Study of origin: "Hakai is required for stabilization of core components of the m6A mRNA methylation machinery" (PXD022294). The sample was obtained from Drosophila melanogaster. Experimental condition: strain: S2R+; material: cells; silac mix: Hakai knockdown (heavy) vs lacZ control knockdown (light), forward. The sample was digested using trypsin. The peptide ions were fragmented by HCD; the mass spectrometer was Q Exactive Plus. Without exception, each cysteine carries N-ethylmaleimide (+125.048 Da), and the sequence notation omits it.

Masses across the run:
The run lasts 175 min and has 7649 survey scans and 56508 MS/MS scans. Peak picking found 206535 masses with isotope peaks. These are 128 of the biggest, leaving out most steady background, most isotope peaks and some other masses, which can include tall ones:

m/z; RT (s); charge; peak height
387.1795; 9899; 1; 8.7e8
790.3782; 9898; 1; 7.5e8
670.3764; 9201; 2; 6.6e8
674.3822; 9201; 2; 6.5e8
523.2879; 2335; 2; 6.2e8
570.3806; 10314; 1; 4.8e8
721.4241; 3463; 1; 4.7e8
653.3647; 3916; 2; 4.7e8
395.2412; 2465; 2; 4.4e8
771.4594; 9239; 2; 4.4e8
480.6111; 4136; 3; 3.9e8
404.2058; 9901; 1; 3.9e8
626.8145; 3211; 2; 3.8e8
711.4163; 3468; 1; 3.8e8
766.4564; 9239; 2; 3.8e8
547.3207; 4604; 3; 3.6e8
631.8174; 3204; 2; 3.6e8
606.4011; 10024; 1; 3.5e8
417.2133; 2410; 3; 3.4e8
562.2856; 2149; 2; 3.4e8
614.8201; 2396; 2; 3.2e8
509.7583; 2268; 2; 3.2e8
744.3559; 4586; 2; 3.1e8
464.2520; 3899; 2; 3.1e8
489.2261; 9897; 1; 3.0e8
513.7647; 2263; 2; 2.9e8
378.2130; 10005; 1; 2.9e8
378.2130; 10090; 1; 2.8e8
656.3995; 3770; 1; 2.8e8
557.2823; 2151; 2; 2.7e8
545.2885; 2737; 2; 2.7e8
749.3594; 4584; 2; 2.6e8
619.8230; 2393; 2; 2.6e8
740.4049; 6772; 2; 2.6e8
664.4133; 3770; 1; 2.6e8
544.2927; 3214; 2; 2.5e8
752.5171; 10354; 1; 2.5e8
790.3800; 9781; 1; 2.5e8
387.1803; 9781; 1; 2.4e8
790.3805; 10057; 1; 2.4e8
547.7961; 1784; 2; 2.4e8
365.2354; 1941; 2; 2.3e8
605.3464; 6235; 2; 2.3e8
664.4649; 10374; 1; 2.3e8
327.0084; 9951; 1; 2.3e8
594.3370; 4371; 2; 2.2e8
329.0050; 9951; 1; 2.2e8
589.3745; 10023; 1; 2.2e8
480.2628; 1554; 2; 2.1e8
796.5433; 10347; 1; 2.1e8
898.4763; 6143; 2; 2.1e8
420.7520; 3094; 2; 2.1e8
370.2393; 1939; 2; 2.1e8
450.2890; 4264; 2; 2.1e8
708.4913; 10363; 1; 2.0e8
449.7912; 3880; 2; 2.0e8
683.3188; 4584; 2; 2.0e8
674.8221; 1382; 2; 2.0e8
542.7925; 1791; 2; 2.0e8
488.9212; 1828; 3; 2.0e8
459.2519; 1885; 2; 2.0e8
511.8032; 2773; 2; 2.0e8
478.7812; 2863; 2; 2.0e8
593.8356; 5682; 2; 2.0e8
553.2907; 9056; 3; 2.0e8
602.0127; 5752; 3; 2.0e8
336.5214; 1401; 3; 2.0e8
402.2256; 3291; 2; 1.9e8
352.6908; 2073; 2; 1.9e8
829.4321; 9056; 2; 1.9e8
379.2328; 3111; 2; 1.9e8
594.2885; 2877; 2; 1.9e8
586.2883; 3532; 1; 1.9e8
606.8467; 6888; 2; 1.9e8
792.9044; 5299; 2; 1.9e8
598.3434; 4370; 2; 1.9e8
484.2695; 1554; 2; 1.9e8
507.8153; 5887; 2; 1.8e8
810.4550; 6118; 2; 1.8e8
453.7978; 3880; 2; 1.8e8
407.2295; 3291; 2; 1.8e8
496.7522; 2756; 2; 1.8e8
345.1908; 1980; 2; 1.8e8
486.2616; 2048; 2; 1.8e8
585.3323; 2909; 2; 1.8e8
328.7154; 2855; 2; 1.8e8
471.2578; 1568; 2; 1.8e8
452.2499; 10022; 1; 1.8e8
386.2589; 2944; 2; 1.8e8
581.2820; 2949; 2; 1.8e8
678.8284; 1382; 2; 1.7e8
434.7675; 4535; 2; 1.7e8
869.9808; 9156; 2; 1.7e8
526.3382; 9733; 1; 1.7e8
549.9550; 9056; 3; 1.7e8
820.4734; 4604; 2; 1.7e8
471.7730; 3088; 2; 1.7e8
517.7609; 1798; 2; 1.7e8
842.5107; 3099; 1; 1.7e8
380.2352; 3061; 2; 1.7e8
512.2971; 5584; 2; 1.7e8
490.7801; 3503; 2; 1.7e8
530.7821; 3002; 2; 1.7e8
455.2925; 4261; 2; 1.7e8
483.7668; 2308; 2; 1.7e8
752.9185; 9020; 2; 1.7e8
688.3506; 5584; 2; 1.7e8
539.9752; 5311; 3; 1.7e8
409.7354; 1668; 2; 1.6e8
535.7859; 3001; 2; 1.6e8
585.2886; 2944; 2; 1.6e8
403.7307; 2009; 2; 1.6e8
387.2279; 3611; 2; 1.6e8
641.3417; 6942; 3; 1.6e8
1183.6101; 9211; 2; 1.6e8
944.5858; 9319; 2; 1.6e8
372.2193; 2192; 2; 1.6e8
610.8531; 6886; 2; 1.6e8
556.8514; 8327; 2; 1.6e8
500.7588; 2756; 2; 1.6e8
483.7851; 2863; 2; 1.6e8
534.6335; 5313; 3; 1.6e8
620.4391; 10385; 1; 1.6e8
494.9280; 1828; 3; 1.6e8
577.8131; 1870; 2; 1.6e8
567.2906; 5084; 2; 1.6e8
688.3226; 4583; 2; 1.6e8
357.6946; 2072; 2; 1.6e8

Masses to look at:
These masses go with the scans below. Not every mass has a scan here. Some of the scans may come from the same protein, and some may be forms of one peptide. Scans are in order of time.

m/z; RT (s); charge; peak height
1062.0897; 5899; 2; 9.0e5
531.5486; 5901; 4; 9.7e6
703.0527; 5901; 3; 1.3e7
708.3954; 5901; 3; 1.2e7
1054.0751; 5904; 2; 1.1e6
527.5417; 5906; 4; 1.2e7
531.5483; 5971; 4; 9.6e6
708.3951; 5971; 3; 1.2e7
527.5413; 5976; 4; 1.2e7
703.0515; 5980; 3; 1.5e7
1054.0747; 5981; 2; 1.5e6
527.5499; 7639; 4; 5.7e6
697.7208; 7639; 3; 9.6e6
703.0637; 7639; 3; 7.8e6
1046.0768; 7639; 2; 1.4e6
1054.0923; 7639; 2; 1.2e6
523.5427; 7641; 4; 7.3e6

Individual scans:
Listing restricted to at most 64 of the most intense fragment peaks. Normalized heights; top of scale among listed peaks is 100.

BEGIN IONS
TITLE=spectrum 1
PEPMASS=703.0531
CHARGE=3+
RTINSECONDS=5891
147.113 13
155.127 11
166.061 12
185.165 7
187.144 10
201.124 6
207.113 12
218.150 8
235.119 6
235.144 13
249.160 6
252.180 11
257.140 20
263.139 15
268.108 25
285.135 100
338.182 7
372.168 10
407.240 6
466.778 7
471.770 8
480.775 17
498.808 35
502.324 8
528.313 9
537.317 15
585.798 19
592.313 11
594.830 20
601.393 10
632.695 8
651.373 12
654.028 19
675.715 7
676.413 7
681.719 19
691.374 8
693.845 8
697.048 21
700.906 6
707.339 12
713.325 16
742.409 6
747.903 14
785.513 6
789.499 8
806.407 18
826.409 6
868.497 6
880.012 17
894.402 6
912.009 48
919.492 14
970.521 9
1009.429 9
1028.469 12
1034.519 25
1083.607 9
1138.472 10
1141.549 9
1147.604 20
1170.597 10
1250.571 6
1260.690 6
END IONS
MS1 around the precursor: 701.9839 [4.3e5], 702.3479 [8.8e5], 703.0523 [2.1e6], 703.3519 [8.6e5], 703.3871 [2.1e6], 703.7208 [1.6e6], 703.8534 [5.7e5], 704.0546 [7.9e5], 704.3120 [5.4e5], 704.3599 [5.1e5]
Labelled peaks: y1 at 147.11 | y2-17 at 201.12 | y2 at 218.15 | internal PH at 235.12 | a2 at 257.14 | b2 at 285.14 | internal HSL at 338.18 | b3 at 372.17 | b8-18^2 at 471.77 | b8^2 at 480.78 | b9-18^2 at 528.31 | b9^2 at 537.32 | y5 at 592.31 | b10^2 at 594.83 | b11^2 at 651.37 | y17^3 at 654.03 | parent-64^3 at 681.72 | parent-18^3 at 697.05 | b12^2 at 700.91 | y6 at 707.34 | y7-64 at 742.41 | y13^2 at 747.90 | y7 at 806.41 | y15^2 at 868.50 | y16-64^2 at 880.01 | y16^2 at 912.01 | y8 at 919.49 | y9-64 at 970.52 | y9 at 1034.52 | y10-64 at 1083.61 | y10 at 1147.60 | y11 at 1260.69
Assignment: FHSLKPHLLDIVDNM(+15.99)LAK (99%)
Protein: AT21416p (Past1, Q8T8W3)

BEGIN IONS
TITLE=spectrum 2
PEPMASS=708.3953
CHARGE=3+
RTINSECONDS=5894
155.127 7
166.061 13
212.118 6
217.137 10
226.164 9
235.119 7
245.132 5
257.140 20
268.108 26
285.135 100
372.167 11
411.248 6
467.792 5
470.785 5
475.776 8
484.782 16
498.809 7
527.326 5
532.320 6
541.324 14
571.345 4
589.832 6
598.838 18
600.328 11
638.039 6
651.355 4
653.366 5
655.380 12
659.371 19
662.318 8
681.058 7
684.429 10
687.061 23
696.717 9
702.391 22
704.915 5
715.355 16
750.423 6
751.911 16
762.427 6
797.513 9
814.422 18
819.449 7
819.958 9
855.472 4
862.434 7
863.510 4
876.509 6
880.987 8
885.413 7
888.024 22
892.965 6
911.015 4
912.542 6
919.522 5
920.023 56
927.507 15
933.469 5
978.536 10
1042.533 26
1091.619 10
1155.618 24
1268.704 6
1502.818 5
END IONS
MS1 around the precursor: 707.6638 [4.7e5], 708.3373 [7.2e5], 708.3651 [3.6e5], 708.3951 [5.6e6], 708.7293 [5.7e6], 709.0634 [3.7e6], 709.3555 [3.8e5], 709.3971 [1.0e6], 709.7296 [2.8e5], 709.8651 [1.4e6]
Against scan 1, this peptide measures about 16.03 Da heavier. Shared peaks include that scan's b2 and b3. Shifted by that mass, divided by the ion's charge: that scan's y15^2 to 876.51, y16^2 to 920.02, y17^3 to 659.37.
Labelled peaks: y1 at 155.13 | y2 at 226.16 | internal PH at 235.12 | a2 at 257.14 | b2 at 285.14 | b3 at 372.17 | b8-18^2 at 475.78 | b8^2 at 484.78 | b9-18^2 at 532.32 | b9^2 at 541.32 | b10-18^2 at 589.83 | b10^2 at 598.84 | y5 at 600.33 | y6-64 at 651.36 | b11^2 at 655.38 | y17^3 at 659.37 | parent-64^3 at 687.06 | parent-18^3 at 702.39 | b12^2 at 704.92 | y6 at 715.36 | y7-64 at 750.42 | y13^2 at 751.91 | b13^2 at 762.43 | y7 at 814.42 | b14^2 at 819.45 | y14^2 at 819.96 | b7 at 855.47 | y8-64 at 863.51 | y15^2 at 876.51 | y16-64^2 at 888.02 | b15^2 at 892.97 | y16-18^2 at 911.02 | y16^2 at 920.02 | y8 at 927.51 | y9-64 at 978.54 | y9 at 1042.53 | y10-64 at 1091.62 | y10 at 1155.62 | y11 at 1268.70 | y13 at 1502.82
Assignment: FHSLK(+8.01)PHLLDIVDNM(+15.99)LAK(+8.01) (99%)
Protein: AT21416p (Past1, Q8T8W3)

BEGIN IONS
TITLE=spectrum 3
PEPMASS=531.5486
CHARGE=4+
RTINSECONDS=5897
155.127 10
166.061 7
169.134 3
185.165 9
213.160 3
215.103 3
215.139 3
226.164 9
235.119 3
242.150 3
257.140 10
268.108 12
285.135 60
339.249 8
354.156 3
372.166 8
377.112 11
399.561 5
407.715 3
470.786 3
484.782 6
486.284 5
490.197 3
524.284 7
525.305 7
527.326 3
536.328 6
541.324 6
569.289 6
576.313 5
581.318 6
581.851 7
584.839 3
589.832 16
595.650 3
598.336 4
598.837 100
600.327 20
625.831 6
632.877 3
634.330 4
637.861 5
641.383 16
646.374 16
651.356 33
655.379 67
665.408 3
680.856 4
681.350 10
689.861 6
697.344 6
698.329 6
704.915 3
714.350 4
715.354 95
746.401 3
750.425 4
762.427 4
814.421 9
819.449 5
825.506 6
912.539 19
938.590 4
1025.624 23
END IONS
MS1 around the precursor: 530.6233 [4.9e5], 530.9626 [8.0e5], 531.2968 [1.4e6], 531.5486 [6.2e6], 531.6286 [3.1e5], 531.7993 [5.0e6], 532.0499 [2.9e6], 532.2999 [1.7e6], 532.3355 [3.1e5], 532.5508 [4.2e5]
Same neutral mass as scan 2, in a different charge state and at about the same time. Recurring here: that scan's b12^2, b13^2, b14^2, y1, y2, y5, y6 and y7.
Labelled peaks: y1 at 155.13 | internal IV-28 at 185.17 | internal IV at 213.16 | internal VD at 215.10 | y2 at 226.16 | internal PH at 235.12 | a2 at 257.14 | b2 at 285.14 | y3 at 339.25 | b3-18 at 354.16 | b3 at 372.17 | internal DNM(+15.99) at 377.11 | b10^3 at 399.56 | y7^2 at 407.72 | b8^2 at 484.78 | y4 at 486.28 | internal DNM(+15.99)L at 490.20 | y5-64 at 536.33 | b9^2 at 541.32 | internal PHLLD at 576.31 | b10-18^2 at 589.83 | b15^3 at 595.65 | b10^2 at 598.84 | y5 at 600.33 | b11-18^2 at 646.37 | y6-64 at 651.36 | b11^2 at 655.38 | y6-18 at 697.34 | y6-17 at 698.33 | b12^2 at 704.92 | y6 at 715.35 | y7-64 at 750.43 | b13^2 at 762.43 | y7 at 814.42 | b14^2 at 819.45
Assignment: FHSLK(+8.01)PHLLDIVDNM(+15.99)LAK(+8.01) (99%)
Protein: AT21416p (Past1, Q8T8W3)

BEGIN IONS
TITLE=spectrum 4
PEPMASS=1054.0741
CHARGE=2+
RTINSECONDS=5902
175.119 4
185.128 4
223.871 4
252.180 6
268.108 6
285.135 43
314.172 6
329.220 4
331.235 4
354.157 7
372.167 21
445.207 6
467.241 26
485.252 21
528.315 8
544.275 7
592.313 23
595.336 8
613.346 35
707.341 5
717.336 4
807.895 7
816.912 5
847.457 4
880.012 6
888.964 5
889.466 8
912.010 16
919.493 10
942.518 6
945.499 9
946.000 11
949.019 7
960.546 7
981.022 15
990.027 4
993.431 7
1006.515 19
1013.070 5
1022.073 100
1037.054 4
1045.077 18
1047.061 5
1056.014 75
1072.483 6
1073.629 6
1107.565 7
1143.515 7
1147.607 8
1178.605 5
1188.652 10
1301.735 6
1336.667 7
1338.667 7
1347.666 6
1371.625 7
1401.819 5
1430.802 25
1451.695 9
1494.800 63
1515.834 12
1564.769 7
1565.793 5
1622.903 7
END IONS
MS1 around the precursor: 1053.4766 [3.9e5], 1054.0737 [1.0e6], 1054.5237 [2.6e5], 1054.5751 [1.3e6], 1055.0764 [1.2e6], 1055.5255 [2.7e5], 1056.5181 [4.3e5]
Same neutral mass as scan 1, in a different charge state and at about the same time. Shared peaks include that scan's b2, b3, y5, y6, y8, y10 and y16^2.
Labelled peaks: internal LA at 185.13 | b2 at 285.14 | internal SLK at 329.22 | y3 at 331.24 | b3-18 at 354.16 | b3 at 372.17 | b4-18 at 467.24 | b4 at 485.25 | b9-18^2 at 528.32 | y5 at 592.31 | b5-18 at 595.34 | b5 at 613.35 | y6 at 707.34 | b7 at 847.46 | y16-64^2 at 880.01 | b15^2 at 888.96 | b15^2 M+1 at 889.47 | y16^2 at 912.01 | y8 at 919.49 | b16^2 at 945.50 | b16^2 M+1 at 946.00 | b8 at 960.55 | b17^2 at 981.02 | parent-64^2 at 1022.07 | parent-18^2 at 1045.08 | b9 at 1073.63 | y10 at 1147.61 | b10 at 1188.65 | b11 at 1301.74 | y13-64 at 1430.80 | y13 at 1494.80 | b13 at 1515.83 | y14 at 1622.90
Assignment: FHSLKPHLLDIVDNM(+15.99)LAK (99%)
Protein: AT21416p (Past1, Q8T8W3)

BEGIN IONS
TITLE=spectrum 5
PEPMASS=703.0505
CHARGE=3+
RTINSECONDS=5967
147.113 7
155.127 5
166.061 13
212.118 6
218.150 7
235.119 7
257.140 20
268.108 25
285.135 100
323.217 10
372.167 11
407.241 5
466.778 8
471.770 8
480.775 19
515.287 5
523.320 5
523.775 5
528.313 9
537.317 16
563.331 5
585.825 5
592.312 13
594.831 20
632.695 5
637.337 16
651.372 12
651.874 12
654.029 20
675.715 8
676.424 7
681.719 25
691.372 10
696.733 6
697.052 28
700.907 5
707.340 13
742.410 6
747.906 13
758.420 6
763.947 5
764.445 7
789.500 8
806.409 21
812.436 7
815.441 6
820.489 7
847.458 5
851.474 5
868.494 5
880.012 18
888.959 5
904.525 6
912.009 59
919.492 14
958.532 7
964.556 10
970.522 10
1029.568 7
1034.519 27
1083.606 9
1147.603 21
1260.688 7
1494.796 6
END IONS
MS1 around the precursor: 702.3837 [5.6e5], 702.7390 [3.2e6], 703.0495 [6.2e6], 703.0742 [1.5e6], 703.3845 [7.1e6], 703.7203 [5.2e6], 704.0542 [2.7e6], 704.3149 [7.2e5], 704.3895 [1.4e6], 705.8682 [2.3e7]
Same neutral mass as scan 4, at another charge. Recurring here: that scan's b7, b15^2, y5, y6, y8, y10, y13 and y16^2.
Labelled peaks: y1 at 147.11 | y2 at 218.15 | internal PH at 235.12 | a2 at 257.14 | b2 at 285.14 | b3 at 372.17 | b8-18^2 at 471.77 | b8^2 at 480.78 | b9-18^2 at 528.31 | b9^2 at 537.32 | b10-18^2 at 585.83 | y5 at 592.31 | b10^2 at 594.83 | b11^2 at 651.37 | b11^2 M+1 at 651.87 | y17^3 at 654.03 | parent-64^3 at 681.72 | parent-18^3 at 697.05 | b12^2 at 700.91 | y6 at 707.34 | y7-64 at 742.41 | y13^2 at 747.91 | b13^2 at 758.42 | y7 at 806.41 | b14^2 at 815.44 | b7 at 847.46 | y15^2 at 868.49 | y16-64^2 at 880.01 | b15^2 at 888.96 | y16^2 at 912.01 | y8 at 919.49 | y9-64 at 970.52 | y9 at 1034.52 | y10-64 at 1083.61 | y10 at 1147.60 | y11 at 1260.69 | y13 at 1494.80
Assignment: FHSLKPHLLDIVDNM(+15.99)LAK (99%)
Protein: AT21416p (Past1, Q8T8W3)

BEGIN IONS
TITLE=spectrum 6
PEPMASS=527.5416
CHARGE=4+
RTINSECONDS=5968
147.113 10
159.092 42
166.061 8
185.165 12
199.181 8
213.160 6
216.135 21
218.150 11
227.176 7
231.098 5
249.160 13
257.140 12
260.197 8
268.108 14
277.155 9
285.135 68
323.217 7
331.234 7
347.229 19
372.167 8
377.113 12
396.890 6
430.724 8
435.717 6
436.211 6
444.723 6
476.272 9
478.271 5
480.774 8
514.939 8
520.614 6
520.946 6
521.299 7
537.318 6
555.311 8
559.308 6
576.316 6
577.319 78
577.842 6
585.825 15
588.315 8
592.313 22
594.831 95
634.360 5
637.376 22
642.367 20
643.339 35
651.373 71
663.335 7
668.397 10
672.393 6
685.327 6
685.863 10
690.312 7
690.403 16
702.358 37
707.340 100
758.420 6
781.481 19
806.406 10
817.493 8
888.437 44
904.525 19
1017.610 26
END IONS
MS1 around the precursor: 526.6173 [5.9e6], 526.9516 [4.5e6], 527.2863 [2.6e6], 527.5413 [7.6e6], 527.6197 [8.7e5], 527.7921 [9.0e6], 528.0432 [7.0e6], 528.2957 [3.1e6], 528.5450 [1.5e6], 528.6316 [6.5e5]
The same neutral mass as scan 1, in a different charge state. Recurring here: that scan's b9^2, b10^2, b11^2, y1, y2, y5, y6 and y7.
Labelled peaks: y1 at 147.11 | internal IV-28 at 185.17 | internal LL-28 at 199.18 | internal IV at 213.16 | y2 at 218.15 | internal LL at 227.18 | a2 at 257.14 | b2 at 285.14 | y3 at 331.23 | b3 at 372.17 | internal DNM(+15.99) at 377.11 | b10^3 at 396.89 | y4 at 478.27 | b8^2 at 480.77 | b9^2 at 537.32 | internal PHLLD at 576.32 | b10-18^2 at 585.83 | y5 at 592.31 | b10^2 at 594.83 | b11-18^2 at 642.37 | y6-64 at 643.34 | b11^2 at 651.37 | y6-17 at 690.31 | y6 at 707.34 | b13^2 at 758.42 | y7 at 806.41
Assignment: FHSLKPHLLDIVDNM(+15.99)LAK (99%)
Protein: AT21416p (Past1, Q8T8W3)

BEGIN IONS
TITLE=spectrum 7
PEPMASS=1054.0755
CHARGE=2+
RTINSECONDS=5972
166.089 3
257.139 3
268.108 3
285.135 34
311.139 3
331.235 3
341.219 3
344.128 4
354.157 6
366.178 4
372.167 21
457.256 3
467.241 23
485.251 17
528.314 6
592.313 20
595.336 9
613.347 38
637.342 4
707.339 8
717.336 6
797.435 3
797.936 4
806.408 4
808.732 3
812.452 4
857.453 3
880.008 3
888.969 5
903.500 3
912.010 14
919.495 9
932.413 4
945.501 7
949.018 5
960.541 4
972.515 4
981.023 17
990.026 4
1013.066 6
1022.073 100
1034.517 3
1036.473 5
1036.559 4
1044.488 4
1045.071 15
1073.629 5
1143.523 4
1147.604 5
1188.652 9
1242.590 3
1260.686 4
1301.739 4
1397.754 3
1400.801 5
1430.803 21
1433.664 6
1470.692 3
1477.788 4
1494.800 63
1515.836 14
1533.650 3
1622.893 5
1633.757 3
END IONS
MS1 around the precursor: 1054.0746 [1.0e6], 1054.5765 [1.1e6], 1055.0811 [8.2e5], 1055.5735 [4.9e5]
The same neutral mass as scan 6, in a different charge state and at about the same time. Shared peaks include scan 6's b2, b3, y3, y5, y6 and y7.
Labelled peaks: a2 at 257.14 | b2 at 285.14 | y3 at 331.24 | b3-18 at 354.16 | b3 at 372.17 | a4 at 457.26 | b4-18 at 467.24 | b4 at 485.25 | b9-18^2 at 528.31 | y5 at 592.31 | b5-18 at 595.34 | b5 at 613.35 | y6 at 707.34 | y7 at 806.41 | y16-64^2 at 880.01 | y16-17^2 at 903.50 | y16^2 at 912.01 | y8 at 919.50 | b16^2 at 945.50 | b8 at 960.54 | b17-17^2 at 972.52 | b17^2 at 981.02 | parent-64^2 at 1022.07 | y9 at 1034.52 | parent-18^2 at 1045.07 | b9 at 1073.63 | y10 at 1147.60 | b10 at 1188.65 | y11 at 1260.69 | b11 at 1301.74 | y12 at 1397.75 | b12 at 1400.80 | y13-64 at 1430.80 | y13 at 1494.80 | b13 at 1515.84 | y14 at 1622.89
Assignment: FHSLKPHLLDIVDNM(+15.99)LAK (99%)
Protein: AT21416p (Past1, Q8T8W3)

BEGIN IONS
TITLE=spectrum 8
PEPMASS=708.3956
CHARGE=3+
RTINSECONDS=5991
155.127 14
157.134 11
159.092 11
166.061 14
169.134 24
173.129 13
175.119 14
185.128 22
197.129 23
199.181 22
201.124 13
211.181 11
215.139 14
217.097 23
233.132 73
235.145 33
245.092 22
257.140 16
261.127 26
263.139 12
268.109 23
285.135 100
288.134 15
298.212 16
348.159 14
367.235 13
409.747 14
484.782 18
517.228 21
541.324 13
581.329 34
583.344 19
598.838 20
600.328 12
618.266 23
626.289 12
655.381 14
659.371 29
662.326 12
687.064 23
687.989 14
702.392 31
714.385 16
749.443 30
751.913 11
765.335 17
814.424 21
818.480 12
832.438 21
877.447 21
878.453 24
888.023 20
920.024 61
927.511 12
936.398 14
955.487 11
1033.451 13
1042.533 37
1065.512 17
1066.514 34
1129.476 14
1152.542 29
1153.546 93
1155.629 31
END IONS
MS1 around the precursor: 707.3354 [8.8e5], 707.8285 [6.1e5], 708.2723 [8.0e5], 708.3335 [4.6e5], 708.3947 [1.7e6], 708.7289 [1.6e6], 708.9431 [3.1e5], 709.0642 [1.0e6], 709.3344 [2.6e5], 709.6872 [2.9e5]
Same neutral mass as scan 3, at another charge, but 2 min later. The peaks in common include that scan's b2, b8^2, b9^2, b10^2, b11^2, y1, y5 and y7.
Labelled peaks: y1 at 155.13 | a2 at 257.14 | b2 at 285.14 | b8^2 at 484.78 | b9^2 at 541.32 | b10^2 at 598.84 | y5 at 600.33 | b11^2 at 655.38 | y17^3 at 659.37 | parent-64^3 at 687.06 | parent-18^3 at 702.39 | y13^2 at 751.91 | y7 at 814.42 | y16-64^2 at 888.02 | y16^2 at 920.02 | y8 at 927.51 | y9 at 1042.53 | y10 at 1155.63
Assignment: FHSLK(+8.01)PHLLDIVDNM(+15.99)LAK(+8.01) (90%)
Protein: AT21416p (Past1, Q8T8W3)

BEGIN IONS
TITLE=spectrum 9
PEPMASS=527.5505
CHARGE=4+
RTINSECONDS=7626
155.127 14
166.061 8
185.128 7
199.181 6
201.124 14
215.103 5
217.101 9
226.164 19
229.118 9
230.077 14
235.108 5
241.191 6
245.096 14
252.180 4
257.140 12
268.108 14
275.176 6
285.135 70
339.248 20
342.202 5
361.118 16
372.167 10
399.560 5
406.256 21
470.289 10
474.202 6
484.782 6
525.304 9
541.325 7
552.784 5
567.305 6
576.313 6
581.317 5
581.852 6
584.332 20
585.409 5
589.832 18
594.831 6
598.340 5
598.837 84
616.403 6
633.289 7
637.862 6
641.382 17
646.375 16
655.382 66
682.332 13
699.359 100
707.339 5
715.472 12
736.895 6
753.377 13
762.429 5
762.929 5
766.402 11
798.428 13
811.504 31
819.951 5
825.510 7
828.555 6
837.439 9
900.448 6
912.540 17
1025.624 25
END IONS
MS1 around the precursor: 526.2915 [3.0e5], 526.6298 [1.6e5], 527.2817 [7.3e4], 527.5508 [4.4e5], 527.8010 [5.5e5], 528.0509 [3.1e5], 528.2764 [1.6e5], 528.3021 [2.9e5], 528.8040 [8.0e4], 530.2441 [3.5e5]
Relative to scan 2, the neutral mass is about 15.99 Da lighter. Shared peaks include scan 2's b3, b8^2, b9^2, b10^2, b11^2, b13^2, y1 and y2. Shifted by that mass: that scan's y5 to 584.33, y6 to 699.36, y7 to 798.43.
Labelled peaks: y1 at 155.13 | internal LA at 185.13 | internal SL at 201.12 | internal VD at 215.10 | y2 at 226.16 | internal LD at 229.12 | internal DN at 230.08 | a2 at 257.14 | b2 at 285.14 | y3 at 339.25 | internal LLD at 342.20 | internal DNM at 361.12 | b3 at 372.17 | b10^3 at 399.56 | y4 at 470.29 | internal DNML at 474.20 | b8^2 at 484.78 | b9^2 at 541.33 | y5-17 at 567.31 | internal PHLLD at 576.31 | y5 at 584.33 | b10-18^2 at 589.83 | b10^2 at 598.84 | b11-18^2 at 646.38 | b11^2 at 655.38 | y6-17 at 682.33 | y6 at 699.36 | b13^2 at 762.43 | b13^2 M+1 at 762.93 | y7 at 798.43
Assignment: FHSLK(+8.01)PHLLDIVDNMLAK(+8.01) (99%)
Protein: AT21416p (Past1, Q8T8W3)

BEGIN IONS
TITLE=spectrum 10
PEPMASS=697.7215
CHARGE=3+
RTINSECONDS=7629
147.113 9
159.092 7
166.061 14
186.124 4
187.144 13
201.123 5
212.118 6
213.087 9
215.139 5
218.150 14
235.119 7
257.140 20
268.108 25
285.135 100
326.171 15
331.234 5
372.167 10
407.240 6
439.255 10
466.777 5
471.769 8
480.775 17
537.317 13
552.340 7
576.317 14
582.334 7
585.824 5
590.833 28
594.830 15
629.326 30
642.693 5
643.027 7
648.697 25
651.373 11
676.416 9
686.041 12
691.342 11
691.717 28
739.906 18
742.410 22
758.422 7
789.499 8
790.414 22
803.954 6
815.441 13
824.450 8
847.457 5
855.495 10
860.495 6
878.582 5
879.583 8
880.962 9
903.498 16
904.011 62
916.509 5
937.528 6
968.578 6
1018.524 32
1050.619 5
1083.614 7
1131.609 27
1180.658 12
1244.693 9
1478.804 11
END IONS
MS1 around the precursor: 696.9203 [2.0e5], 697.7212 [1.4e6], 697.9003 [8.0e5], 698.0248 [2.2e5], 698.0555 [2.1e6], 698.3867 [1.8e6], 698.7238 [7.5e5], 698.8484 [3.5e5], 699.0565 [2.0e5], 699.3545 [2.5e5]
Against scan 5, this peptide measures about 15.99 Da lighter. Recurring here: that scan's b8^2, b9^2, b10^2, b11^2, b13^2, b14^2, y1 and y2. Shifted by that mass, divided by the ion's charge: scan 5's b15^2 to 880.96, y5 to 576.32, y6 to 691.34, y7 to 790.41, y8 to 903.50.
Labelled peaks: y1 at 147.11 | y2-17 at 201.12 | y2 at 218.15 | internal PH at 235.12 | a2 at 257.14 | b2 at 285.14 | y3 at 331.23 | b3 at 372.17 | b8-18^2 at 471.77 | b8^2 at 480.78 | b9^2 at 537.32 | y5 at 576.32 | b10-18^2 at 585.82 | b10^2 at 594.83 | y17^3 at 648.70 | b11^2 at 651.37 | y6 at 691.34 | parent-18^3 at 691.72 | y13^2 at 739.91 | b13^2 at 758.42 | y7 at 790.41 | y14^2 at 803.95 | b14^2 at 815.44 | b7 at 847.46 | y15^2 at 860.50 | b15^2 at 880.96 | y8 at 903.50 | y16^2 at 904.01 | y9 at 1018.52 | y10 at 1131.61 | y11 at 1244.69 | y13 at 1478.80
Assignment: FHSLKPHLLDIVDNMLAK (99%)
Protein: AT21416p (Past1, Q8T8W3)
Probable second peptide in the scan: TLPDLILPVEER/2 at m/z 697.90, with b2 at 215.14 | y5 at 629.33 | y6 at 742.41 | y7 at 855.50 | y8 at 968.58 | y10 at 1180.66

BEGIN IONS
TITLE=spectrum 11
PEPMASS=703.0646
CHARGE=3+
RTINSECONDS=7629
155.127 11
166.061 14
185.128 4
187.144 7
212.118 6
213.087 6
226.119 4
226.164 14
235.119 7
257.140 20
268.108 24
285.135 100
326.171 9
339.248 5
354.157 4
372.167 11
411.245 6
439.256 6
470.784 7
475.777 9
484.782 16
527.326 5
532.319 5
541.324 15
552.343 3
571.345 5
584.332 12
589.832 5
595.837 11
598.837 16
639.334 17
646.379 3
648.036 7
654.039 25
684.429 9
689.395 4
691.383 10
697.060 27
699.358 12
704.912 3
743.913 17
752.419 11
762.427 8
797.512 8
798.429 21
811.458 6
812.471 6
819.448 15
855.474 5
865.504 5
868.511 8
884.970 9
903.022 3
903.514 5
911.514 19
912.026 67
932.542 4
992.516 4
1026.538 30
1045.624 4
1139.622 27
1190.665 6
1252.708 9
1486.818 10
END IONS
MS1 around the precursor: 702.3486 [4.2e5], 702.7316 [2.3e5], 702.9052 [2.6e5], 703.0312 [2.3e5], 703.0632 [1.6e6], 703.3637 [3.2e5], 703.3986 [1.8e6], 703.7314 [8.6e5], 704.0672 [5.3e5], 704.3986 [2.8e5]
Same neutral mass as scan 9, at another charge and at about the same time. Shared peaks include that scan's b10^2, b13^2, y1, y2, y3, y5, y6 and y7.
Labelled peaks: y1 at 155.13 | internal LA at 185.13 | y2 at 226.16 | internal PH at 235.12 | a2 at 257.14 | b2 at 285.14 | y3 at 339.25 | b3-18 at 354.16 | b3 at 372.17 | b8-18^2 at 475.78 | b8^2 at 484.78 | b9-18^2 at 532.32 | b9^2 at 541.32 | y5 at 584.33 | b10-18^2 at 589.83 | b10^2 at 598.84 | b11-18^2 at 646.38 | y17^3 at 654.04 | internal PHLLDI at 689.40 | parent-18^3 at 697.06 | y6 at 699.36 | b12^2 at 704.91 | y13^2 at 743.91 | b13^2 at 762.43 | y7 at 798.43 | b14^2 at 819.45 | b7 at 855.47 | y15^2 at 868.51 | b15^2 at 884.97 | y16-18^2 at 903.02 | y16-17^2 at 903.51 | y8 at 911.51 | y16^2 at 912.03 | y9 at 1026.54 | y10 at 1139.62 | y11 at 1252.71 | y13 at 1486.82
Assignment: FHSLK(+8.01)PHLLDIVDNMLAK(+8.01) (99%)
Protein: AT21416p (Past1, Q8T8W3)

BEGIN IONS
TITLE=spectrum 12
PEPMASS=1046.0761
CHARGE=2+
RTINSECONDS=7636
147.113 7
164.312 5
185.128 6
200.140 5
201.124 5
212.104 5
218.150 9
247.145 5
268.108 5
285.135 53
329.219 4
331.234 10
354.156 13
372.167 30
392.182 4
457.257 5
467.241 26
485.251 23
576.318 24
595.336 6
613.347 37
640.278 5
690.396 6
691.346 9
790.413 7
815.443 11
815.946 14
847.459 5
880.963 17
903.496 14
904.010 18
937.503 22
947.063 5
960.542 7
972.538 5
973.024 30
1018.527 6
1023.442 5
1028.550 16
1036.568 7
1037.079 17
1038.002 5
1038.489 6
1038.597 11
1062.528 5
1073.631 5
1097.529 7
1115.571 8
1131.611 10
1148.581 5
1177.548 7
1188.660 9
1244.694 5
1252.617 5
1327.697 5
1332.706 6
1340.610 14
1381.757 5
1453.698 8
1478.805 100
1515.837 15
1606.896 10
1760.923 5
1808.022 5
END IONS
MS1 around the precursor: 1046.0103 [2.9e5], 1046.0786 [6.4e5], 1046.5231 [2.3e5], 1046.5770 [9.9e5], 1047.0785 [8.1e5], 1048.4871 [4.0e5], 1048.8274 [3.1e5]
The same neutral mass as scan 10, in a different charge state and at about the same time. The peaks in common include scan 10's y6, y7, y8, y9, y10, y11, y13 and y16^2.
Labelled peaks: y1 at 147.11 | internal LA at 185.13 | y2-18 at 200.14 | y2-17 at 201.12 | y2 at 218.15 | b2 at 285.14 | internal SLK at 329.22 | y3 at 331.23 | b3-18 at 354.16 | b3 at 372.17 | a4 at 457.26 | b4-18 at 467.24 | b4 at 485.25 | y5 at 576.32 | b5-18 at 595.34 | b5 at 613.35 | y6 at 691.35 | y7 at 790.41 | b14^2 at 815.44 | b14^2 M+1 at 815.95 | b7 at 847.46 | b15^2 at 880.96 | y8 at 903.50 | y16^2 at 904.01 | b16^2 at 937.50 | b8 at 960.54 | y17^2 at 972.54 | b17^2 at 973.02 | y9 at 1018.53 | parent-18^2 at 1037.08 | b9 at 1073.63 | y10 at 1131.61 | b10 at 1188.66 | y11 at 1244.69 | y12 at 1381.76 | y13 at 1478.81 | b13 at 1515.84 | y14 at 1606.90 | b15 at 1760.92
Assignment: FHSLKPHLLDIVDNMLAK (99%)
Protein: AT21416p (Past1, Q8T8W3)

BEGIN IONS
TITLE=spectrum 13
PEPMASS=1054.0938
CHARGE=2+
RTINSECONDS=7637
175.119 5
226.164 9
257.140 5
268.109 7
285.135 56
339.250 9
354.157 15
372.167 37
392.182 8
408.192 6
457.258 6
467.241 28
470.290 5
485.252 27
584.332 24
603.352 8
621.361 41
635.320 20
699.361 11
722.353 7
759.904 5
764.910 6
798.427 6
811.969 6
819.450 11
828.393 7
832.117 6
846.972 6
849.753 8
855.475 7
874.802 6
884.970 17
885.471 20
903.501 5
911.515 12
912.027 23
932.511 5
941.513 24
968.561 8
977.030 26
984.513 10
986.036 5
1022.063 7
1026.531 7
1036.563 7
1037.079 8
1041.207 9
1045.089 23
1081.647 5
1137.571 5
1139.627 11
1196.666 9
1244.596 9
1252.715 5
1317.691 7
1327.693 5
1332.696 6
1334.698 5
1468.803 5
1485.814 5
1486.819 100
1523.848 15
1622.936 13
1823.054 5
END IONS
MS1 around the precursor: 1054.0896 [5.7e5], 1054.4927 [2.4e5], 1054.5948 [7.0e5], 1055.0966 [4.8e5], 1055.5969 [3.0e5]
The same neutral mass as scan 9, in a different charge state and at about the same time. The peaks in common include scan 9's b2, b3, y2, y3, y4, y5, y6 and y7.
Labelled peaks: y2 at 226.16 | a2 at 257.14 | b2 at 285.14 | y3 at 339.25 | b3-18 at 354.16 | b3 at 372.17 | a4 at 457.26 | b4-18 at 467.24 | y4 at 470.29 | b4 at 485.25 | y5 at 584.33 | b5-18 at 603.35 | b5 at 621.36 | y6 at 699.36 | y7 at 798.43 | y14^2 at 811.97 | b14^2 at 819.45 | b7 at 855.48 | b15^2 at 884.97 | b15^2 M+1 at 885.47 | y8 at 911.52 | y16^2 at 912.03 | b16-18^2 at 932.51 | b16^2 at 941.51 | b8 at 968.56 | b17^2 at 977.03 | y9 at 1026.53 | parent-18^2 at 1045.09 | b9 at 1081.65 | y10 at 1139.63 | b10 at 1196.67 | y11 at 1252.72 | y13-18 at 1468.80 | y13 at 1486.82 | b13 at 1523.85 | y14 at 1622.94 | y16 at 1823.05
Assignment: FHSLK(+8.01)PHLLDIVDNMLAK(+8.01) (99%)
Protein: AT21416p (Past1, Q8T8W3)

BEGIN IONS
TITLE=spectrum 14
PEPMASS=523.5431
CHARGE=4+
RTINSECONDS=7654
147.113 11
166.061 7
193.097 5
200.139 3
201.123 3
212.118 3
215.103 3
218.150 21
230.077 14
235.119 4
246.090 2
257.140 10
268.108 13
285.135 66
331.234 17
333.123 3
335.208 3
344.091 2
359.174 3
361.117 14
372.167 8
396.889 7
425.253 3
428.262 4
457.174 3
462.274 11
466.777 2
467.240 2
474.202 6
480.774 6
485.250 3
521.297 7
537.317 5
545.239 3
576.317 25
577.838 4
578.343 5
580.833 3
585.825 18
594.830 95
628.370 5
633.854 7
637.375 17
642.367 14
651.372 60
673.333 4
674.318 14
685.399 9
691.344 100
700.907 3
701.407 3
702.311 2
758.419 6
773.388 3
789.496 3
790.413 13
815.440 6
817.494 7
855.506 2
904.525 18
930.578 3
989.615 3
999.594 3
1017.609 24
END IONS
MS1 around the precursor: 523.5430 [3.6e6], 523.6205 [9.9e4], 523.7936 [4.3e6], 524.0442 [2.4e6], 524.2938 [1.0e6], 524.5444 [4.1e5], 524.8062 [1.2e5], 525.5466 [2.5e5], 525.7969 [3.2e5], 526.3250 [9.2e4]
The same neutral mass as scan 10, at another charge and at about the same time. The peaks in common include scan 10's b13^2, b14^2, y1, y2, y3, y5, y6 and y7.
Labelled peaks: y1 at 147.11 | y2-18 at 200.14 | y2-17 at 201.12 | internal VD at 215.10 | y2 at 218.15 | internal DN at 230.08 | internal PH at 235.12 | internal NM at 246.09 | a2 at 257.14 | b2 at 285.14 | y3 at 331.23 | internal NML at 359.17 | internal DNM at 361.12 | b3 at 372.17 | b10^3 at 396.89 | y4 at 462.27 | b4-18 at 467.24 | internal DNML at 474.20 | b8^2 at 480.77 | b4 at 485.25 | b9^2 at 537.32 | y5 at 576.32 | b10-18^2 at 585.83 | b10^2 at 594.83 | b11-18^2 at 642.37 | b11^2 at 651.37 | y6-18 at 673.33 | y6-17 at 674.32 | y6 at 691.34 | b12^2 at 700.91 | b12^2 M+1 at 701.41 | b13^2 at 758.42 | y7-17 at 773.39 | y7 at 790.41 | b14^2 at 815.44
Assignment: FHSLKPHLLDIVDNMLAK (99%)
Protein: AT21416p (Past1, Q8T8W3)

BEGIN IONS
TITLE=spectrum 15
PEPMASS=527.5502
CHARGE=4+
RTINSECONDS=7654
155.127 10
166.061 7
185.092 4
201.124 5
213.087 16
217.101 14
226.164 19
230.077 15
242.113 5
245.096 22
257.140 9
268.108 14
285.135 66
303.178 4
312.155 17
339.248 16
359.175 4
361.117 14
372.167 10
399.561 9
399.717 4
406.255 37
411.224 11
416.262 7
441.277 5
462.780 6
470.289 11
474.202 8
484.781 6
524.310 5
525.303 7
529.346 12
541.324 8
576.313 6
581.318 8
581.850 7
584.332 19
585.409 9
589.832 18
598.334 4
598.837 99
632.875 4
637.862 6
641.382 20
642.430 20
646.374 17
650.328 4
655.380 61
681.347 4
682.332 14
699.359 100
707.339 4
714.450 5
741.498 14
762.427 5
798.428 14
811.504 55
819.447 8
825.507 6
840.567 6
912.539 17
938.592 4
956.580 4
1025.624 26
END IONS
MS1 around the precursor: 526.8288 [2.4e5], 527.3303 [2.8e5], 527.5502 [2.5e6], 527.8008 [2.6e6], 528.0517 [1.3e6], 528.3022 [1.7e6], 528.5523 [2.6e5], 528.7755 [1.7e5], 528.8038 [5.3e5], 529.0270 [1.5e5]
Same neutral mass as scan 11, at another charge and at about the same time. The peaks in common include that scan's b13^2, b14^2, y1, y2, y3, y5, y6 and y7.
Labelled peaks: y1 at 155.13 | internal SL at 201.12 | y2 at 226.16 | internal DN at 230.08 | a2 at 257.14 | b2 at 285.14 | y3 at 339.25 | internal NML at 359.18 | internal DNM at 361.12 | b3 at 372.17 | b10^3 at 399.56 | y7^2 at 399.72 | y4 at 470.29 | internal DNML at 474.20 | b8^2 at 484.78 | b9^2 at 541.32 | internal PHLLD at 576.31 | y5 at 584.33 | b10-18^2 at 589.83 | b10^2 at 598.84 | b11-18^2 at 646.37 | b11^2 at 655.38 | y6-18 at 681.35 | y6-17 at 682.33 | y6 at 699.36 | b13^2 at 762.43 | y7 at 798.43 | b14^2 at 819.45
Assignment: FHSLK(+8.01)PHLLDIVDNMLAK(+8.01) (99%)
Protein: AT21416p (Past1, Q8T8W3)

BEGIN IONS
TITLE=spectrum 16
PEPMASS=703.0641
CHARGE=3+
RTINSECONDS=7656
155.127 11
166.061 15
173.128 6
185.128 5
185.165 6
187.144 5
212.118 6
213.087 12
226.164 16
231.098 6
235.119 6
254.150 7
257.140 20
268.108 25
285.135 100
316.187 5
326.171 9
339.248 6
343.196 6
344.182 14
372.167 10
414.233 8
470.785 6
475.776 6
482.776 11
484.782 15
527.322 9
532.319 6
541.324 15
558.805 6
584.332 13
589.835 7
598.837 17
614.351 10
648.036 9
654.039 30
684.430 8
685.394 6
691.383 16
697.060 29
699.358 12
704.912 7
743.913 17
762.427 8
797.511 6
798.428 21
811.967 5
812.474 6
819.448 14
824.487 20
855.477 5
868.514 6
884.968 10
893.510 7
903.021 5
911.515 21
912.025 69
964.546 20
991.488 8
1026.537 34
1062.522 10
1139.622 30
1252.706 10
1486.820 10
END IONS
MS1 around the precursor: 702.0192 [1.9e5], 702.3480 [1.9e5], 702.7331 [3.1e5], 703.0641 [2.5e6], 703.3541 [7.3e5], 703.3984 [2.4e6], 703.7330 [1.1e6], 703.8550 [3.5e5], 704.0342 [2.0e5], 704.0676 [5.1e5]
Same neutral mass as scan 15, at another charge and at about the same time. Recurring here: that scan's b13^2, b14^2, y1, y2, y3, y5, y6 and y7.
Labelled peaks: y1 at 155.13 | internal LA at 185.13 | y2 at 226.16 | internal PH at 235.12 | a2 at 257.14 | b2 at 285.14 | y3 at 339.25 | b3 at 372.17 | b8-18^2 at 475.78 | b8^2 at 484.78 | b9-18^2 at 532.32 | b9^2 at 541.32 | y5 at 584.33 | b10-18^2 at 589.84 | b10^2 at 598.84 | y17^3 at 654.04 | parent-18^3 at 697.06 | y6 at 699.36 | b12^2 at 704.91 | y13^2 at 743.91 | b13^2 at 762.43 | y7 at 798.43 | y14^2 at 811.97 | y14^2 M+1 at 812.47 | b14^2 at 819.45 | b7 at 855.48 | y15^2 at 868.51 | b15^2 at 884.97 | y16-18^2 at 903.02 | y8 at 911.52 | y16^2 at 912.03 | y9 at 1026.54 | y10 at 1139.62 | y11 at 1252.71 | y13 at 1486.82
Assignment: FHSLK(+8.01)PHLLDIVDNMLAK(+8.01) (99%)
Protein: AT21416p (Past1, Q8T8W3)

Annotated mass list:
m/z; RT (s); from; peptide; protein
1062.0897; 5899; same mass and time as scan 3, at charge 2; FHSLK(+8.01)PHLLDIVDNM(+15.99)LAK(+8.01); Past1
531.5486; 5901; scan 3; FHSLK(+8.01)PHLLDIVDNM(+15.99)LAK(+8.01); Past1
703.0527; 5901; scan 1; FHSLKPHLLDIVDNM(+15.99)LAK; Past1
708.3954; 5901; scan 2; FHSLK(+8.01)PHLLDIVDNM(+15.99)LAK(+8.01); Past1
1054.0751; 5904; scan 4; FHSLKPHLLDIVDNM(+15.99)LAK; Past1
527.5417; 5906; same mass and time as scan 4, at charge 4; FHSLKPHLLDIVDNM(+15.99)LAK; Past1
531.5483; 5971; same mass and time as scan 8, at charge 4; FHSLK(+8.01)PHLLDIVDNM(+15.99)LAK(+8.01); Past1
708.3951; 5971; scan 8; FHSLK(+8.01)PHLLDIVDNM(+15.99)LAK(+8.01); Past1
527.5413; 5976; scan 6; FHSLKPHLLDIVDNM(+15.99)LAK; Past1
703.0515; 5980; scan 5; FHSLKPHLLDIVDNM(+15.99)LAK; Past1
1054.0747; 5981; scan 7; FHSLKPHLLDIVDNM(+15.99)LAK; Past1
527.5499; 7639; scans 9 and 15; FHSLK(+8.01)PHLLDIVDNMLAK(+8.01); Past1
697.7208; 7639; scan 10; FHSLKPHLLDIVDNMLAK; Past1
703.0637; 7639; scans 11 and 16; FHSLK(+8.01)PHLLDIVDNMLAK(+8.01); Past1
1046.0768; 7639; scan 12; FHSLKPHLLDIVDNMLAK; Past1
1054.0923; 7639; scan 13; FHSLK(+8.01)PHLLDIVDNMLAK(+8.01); Past1
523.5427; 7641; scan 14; FHSLKPHLLDIVDNMLAK; Past1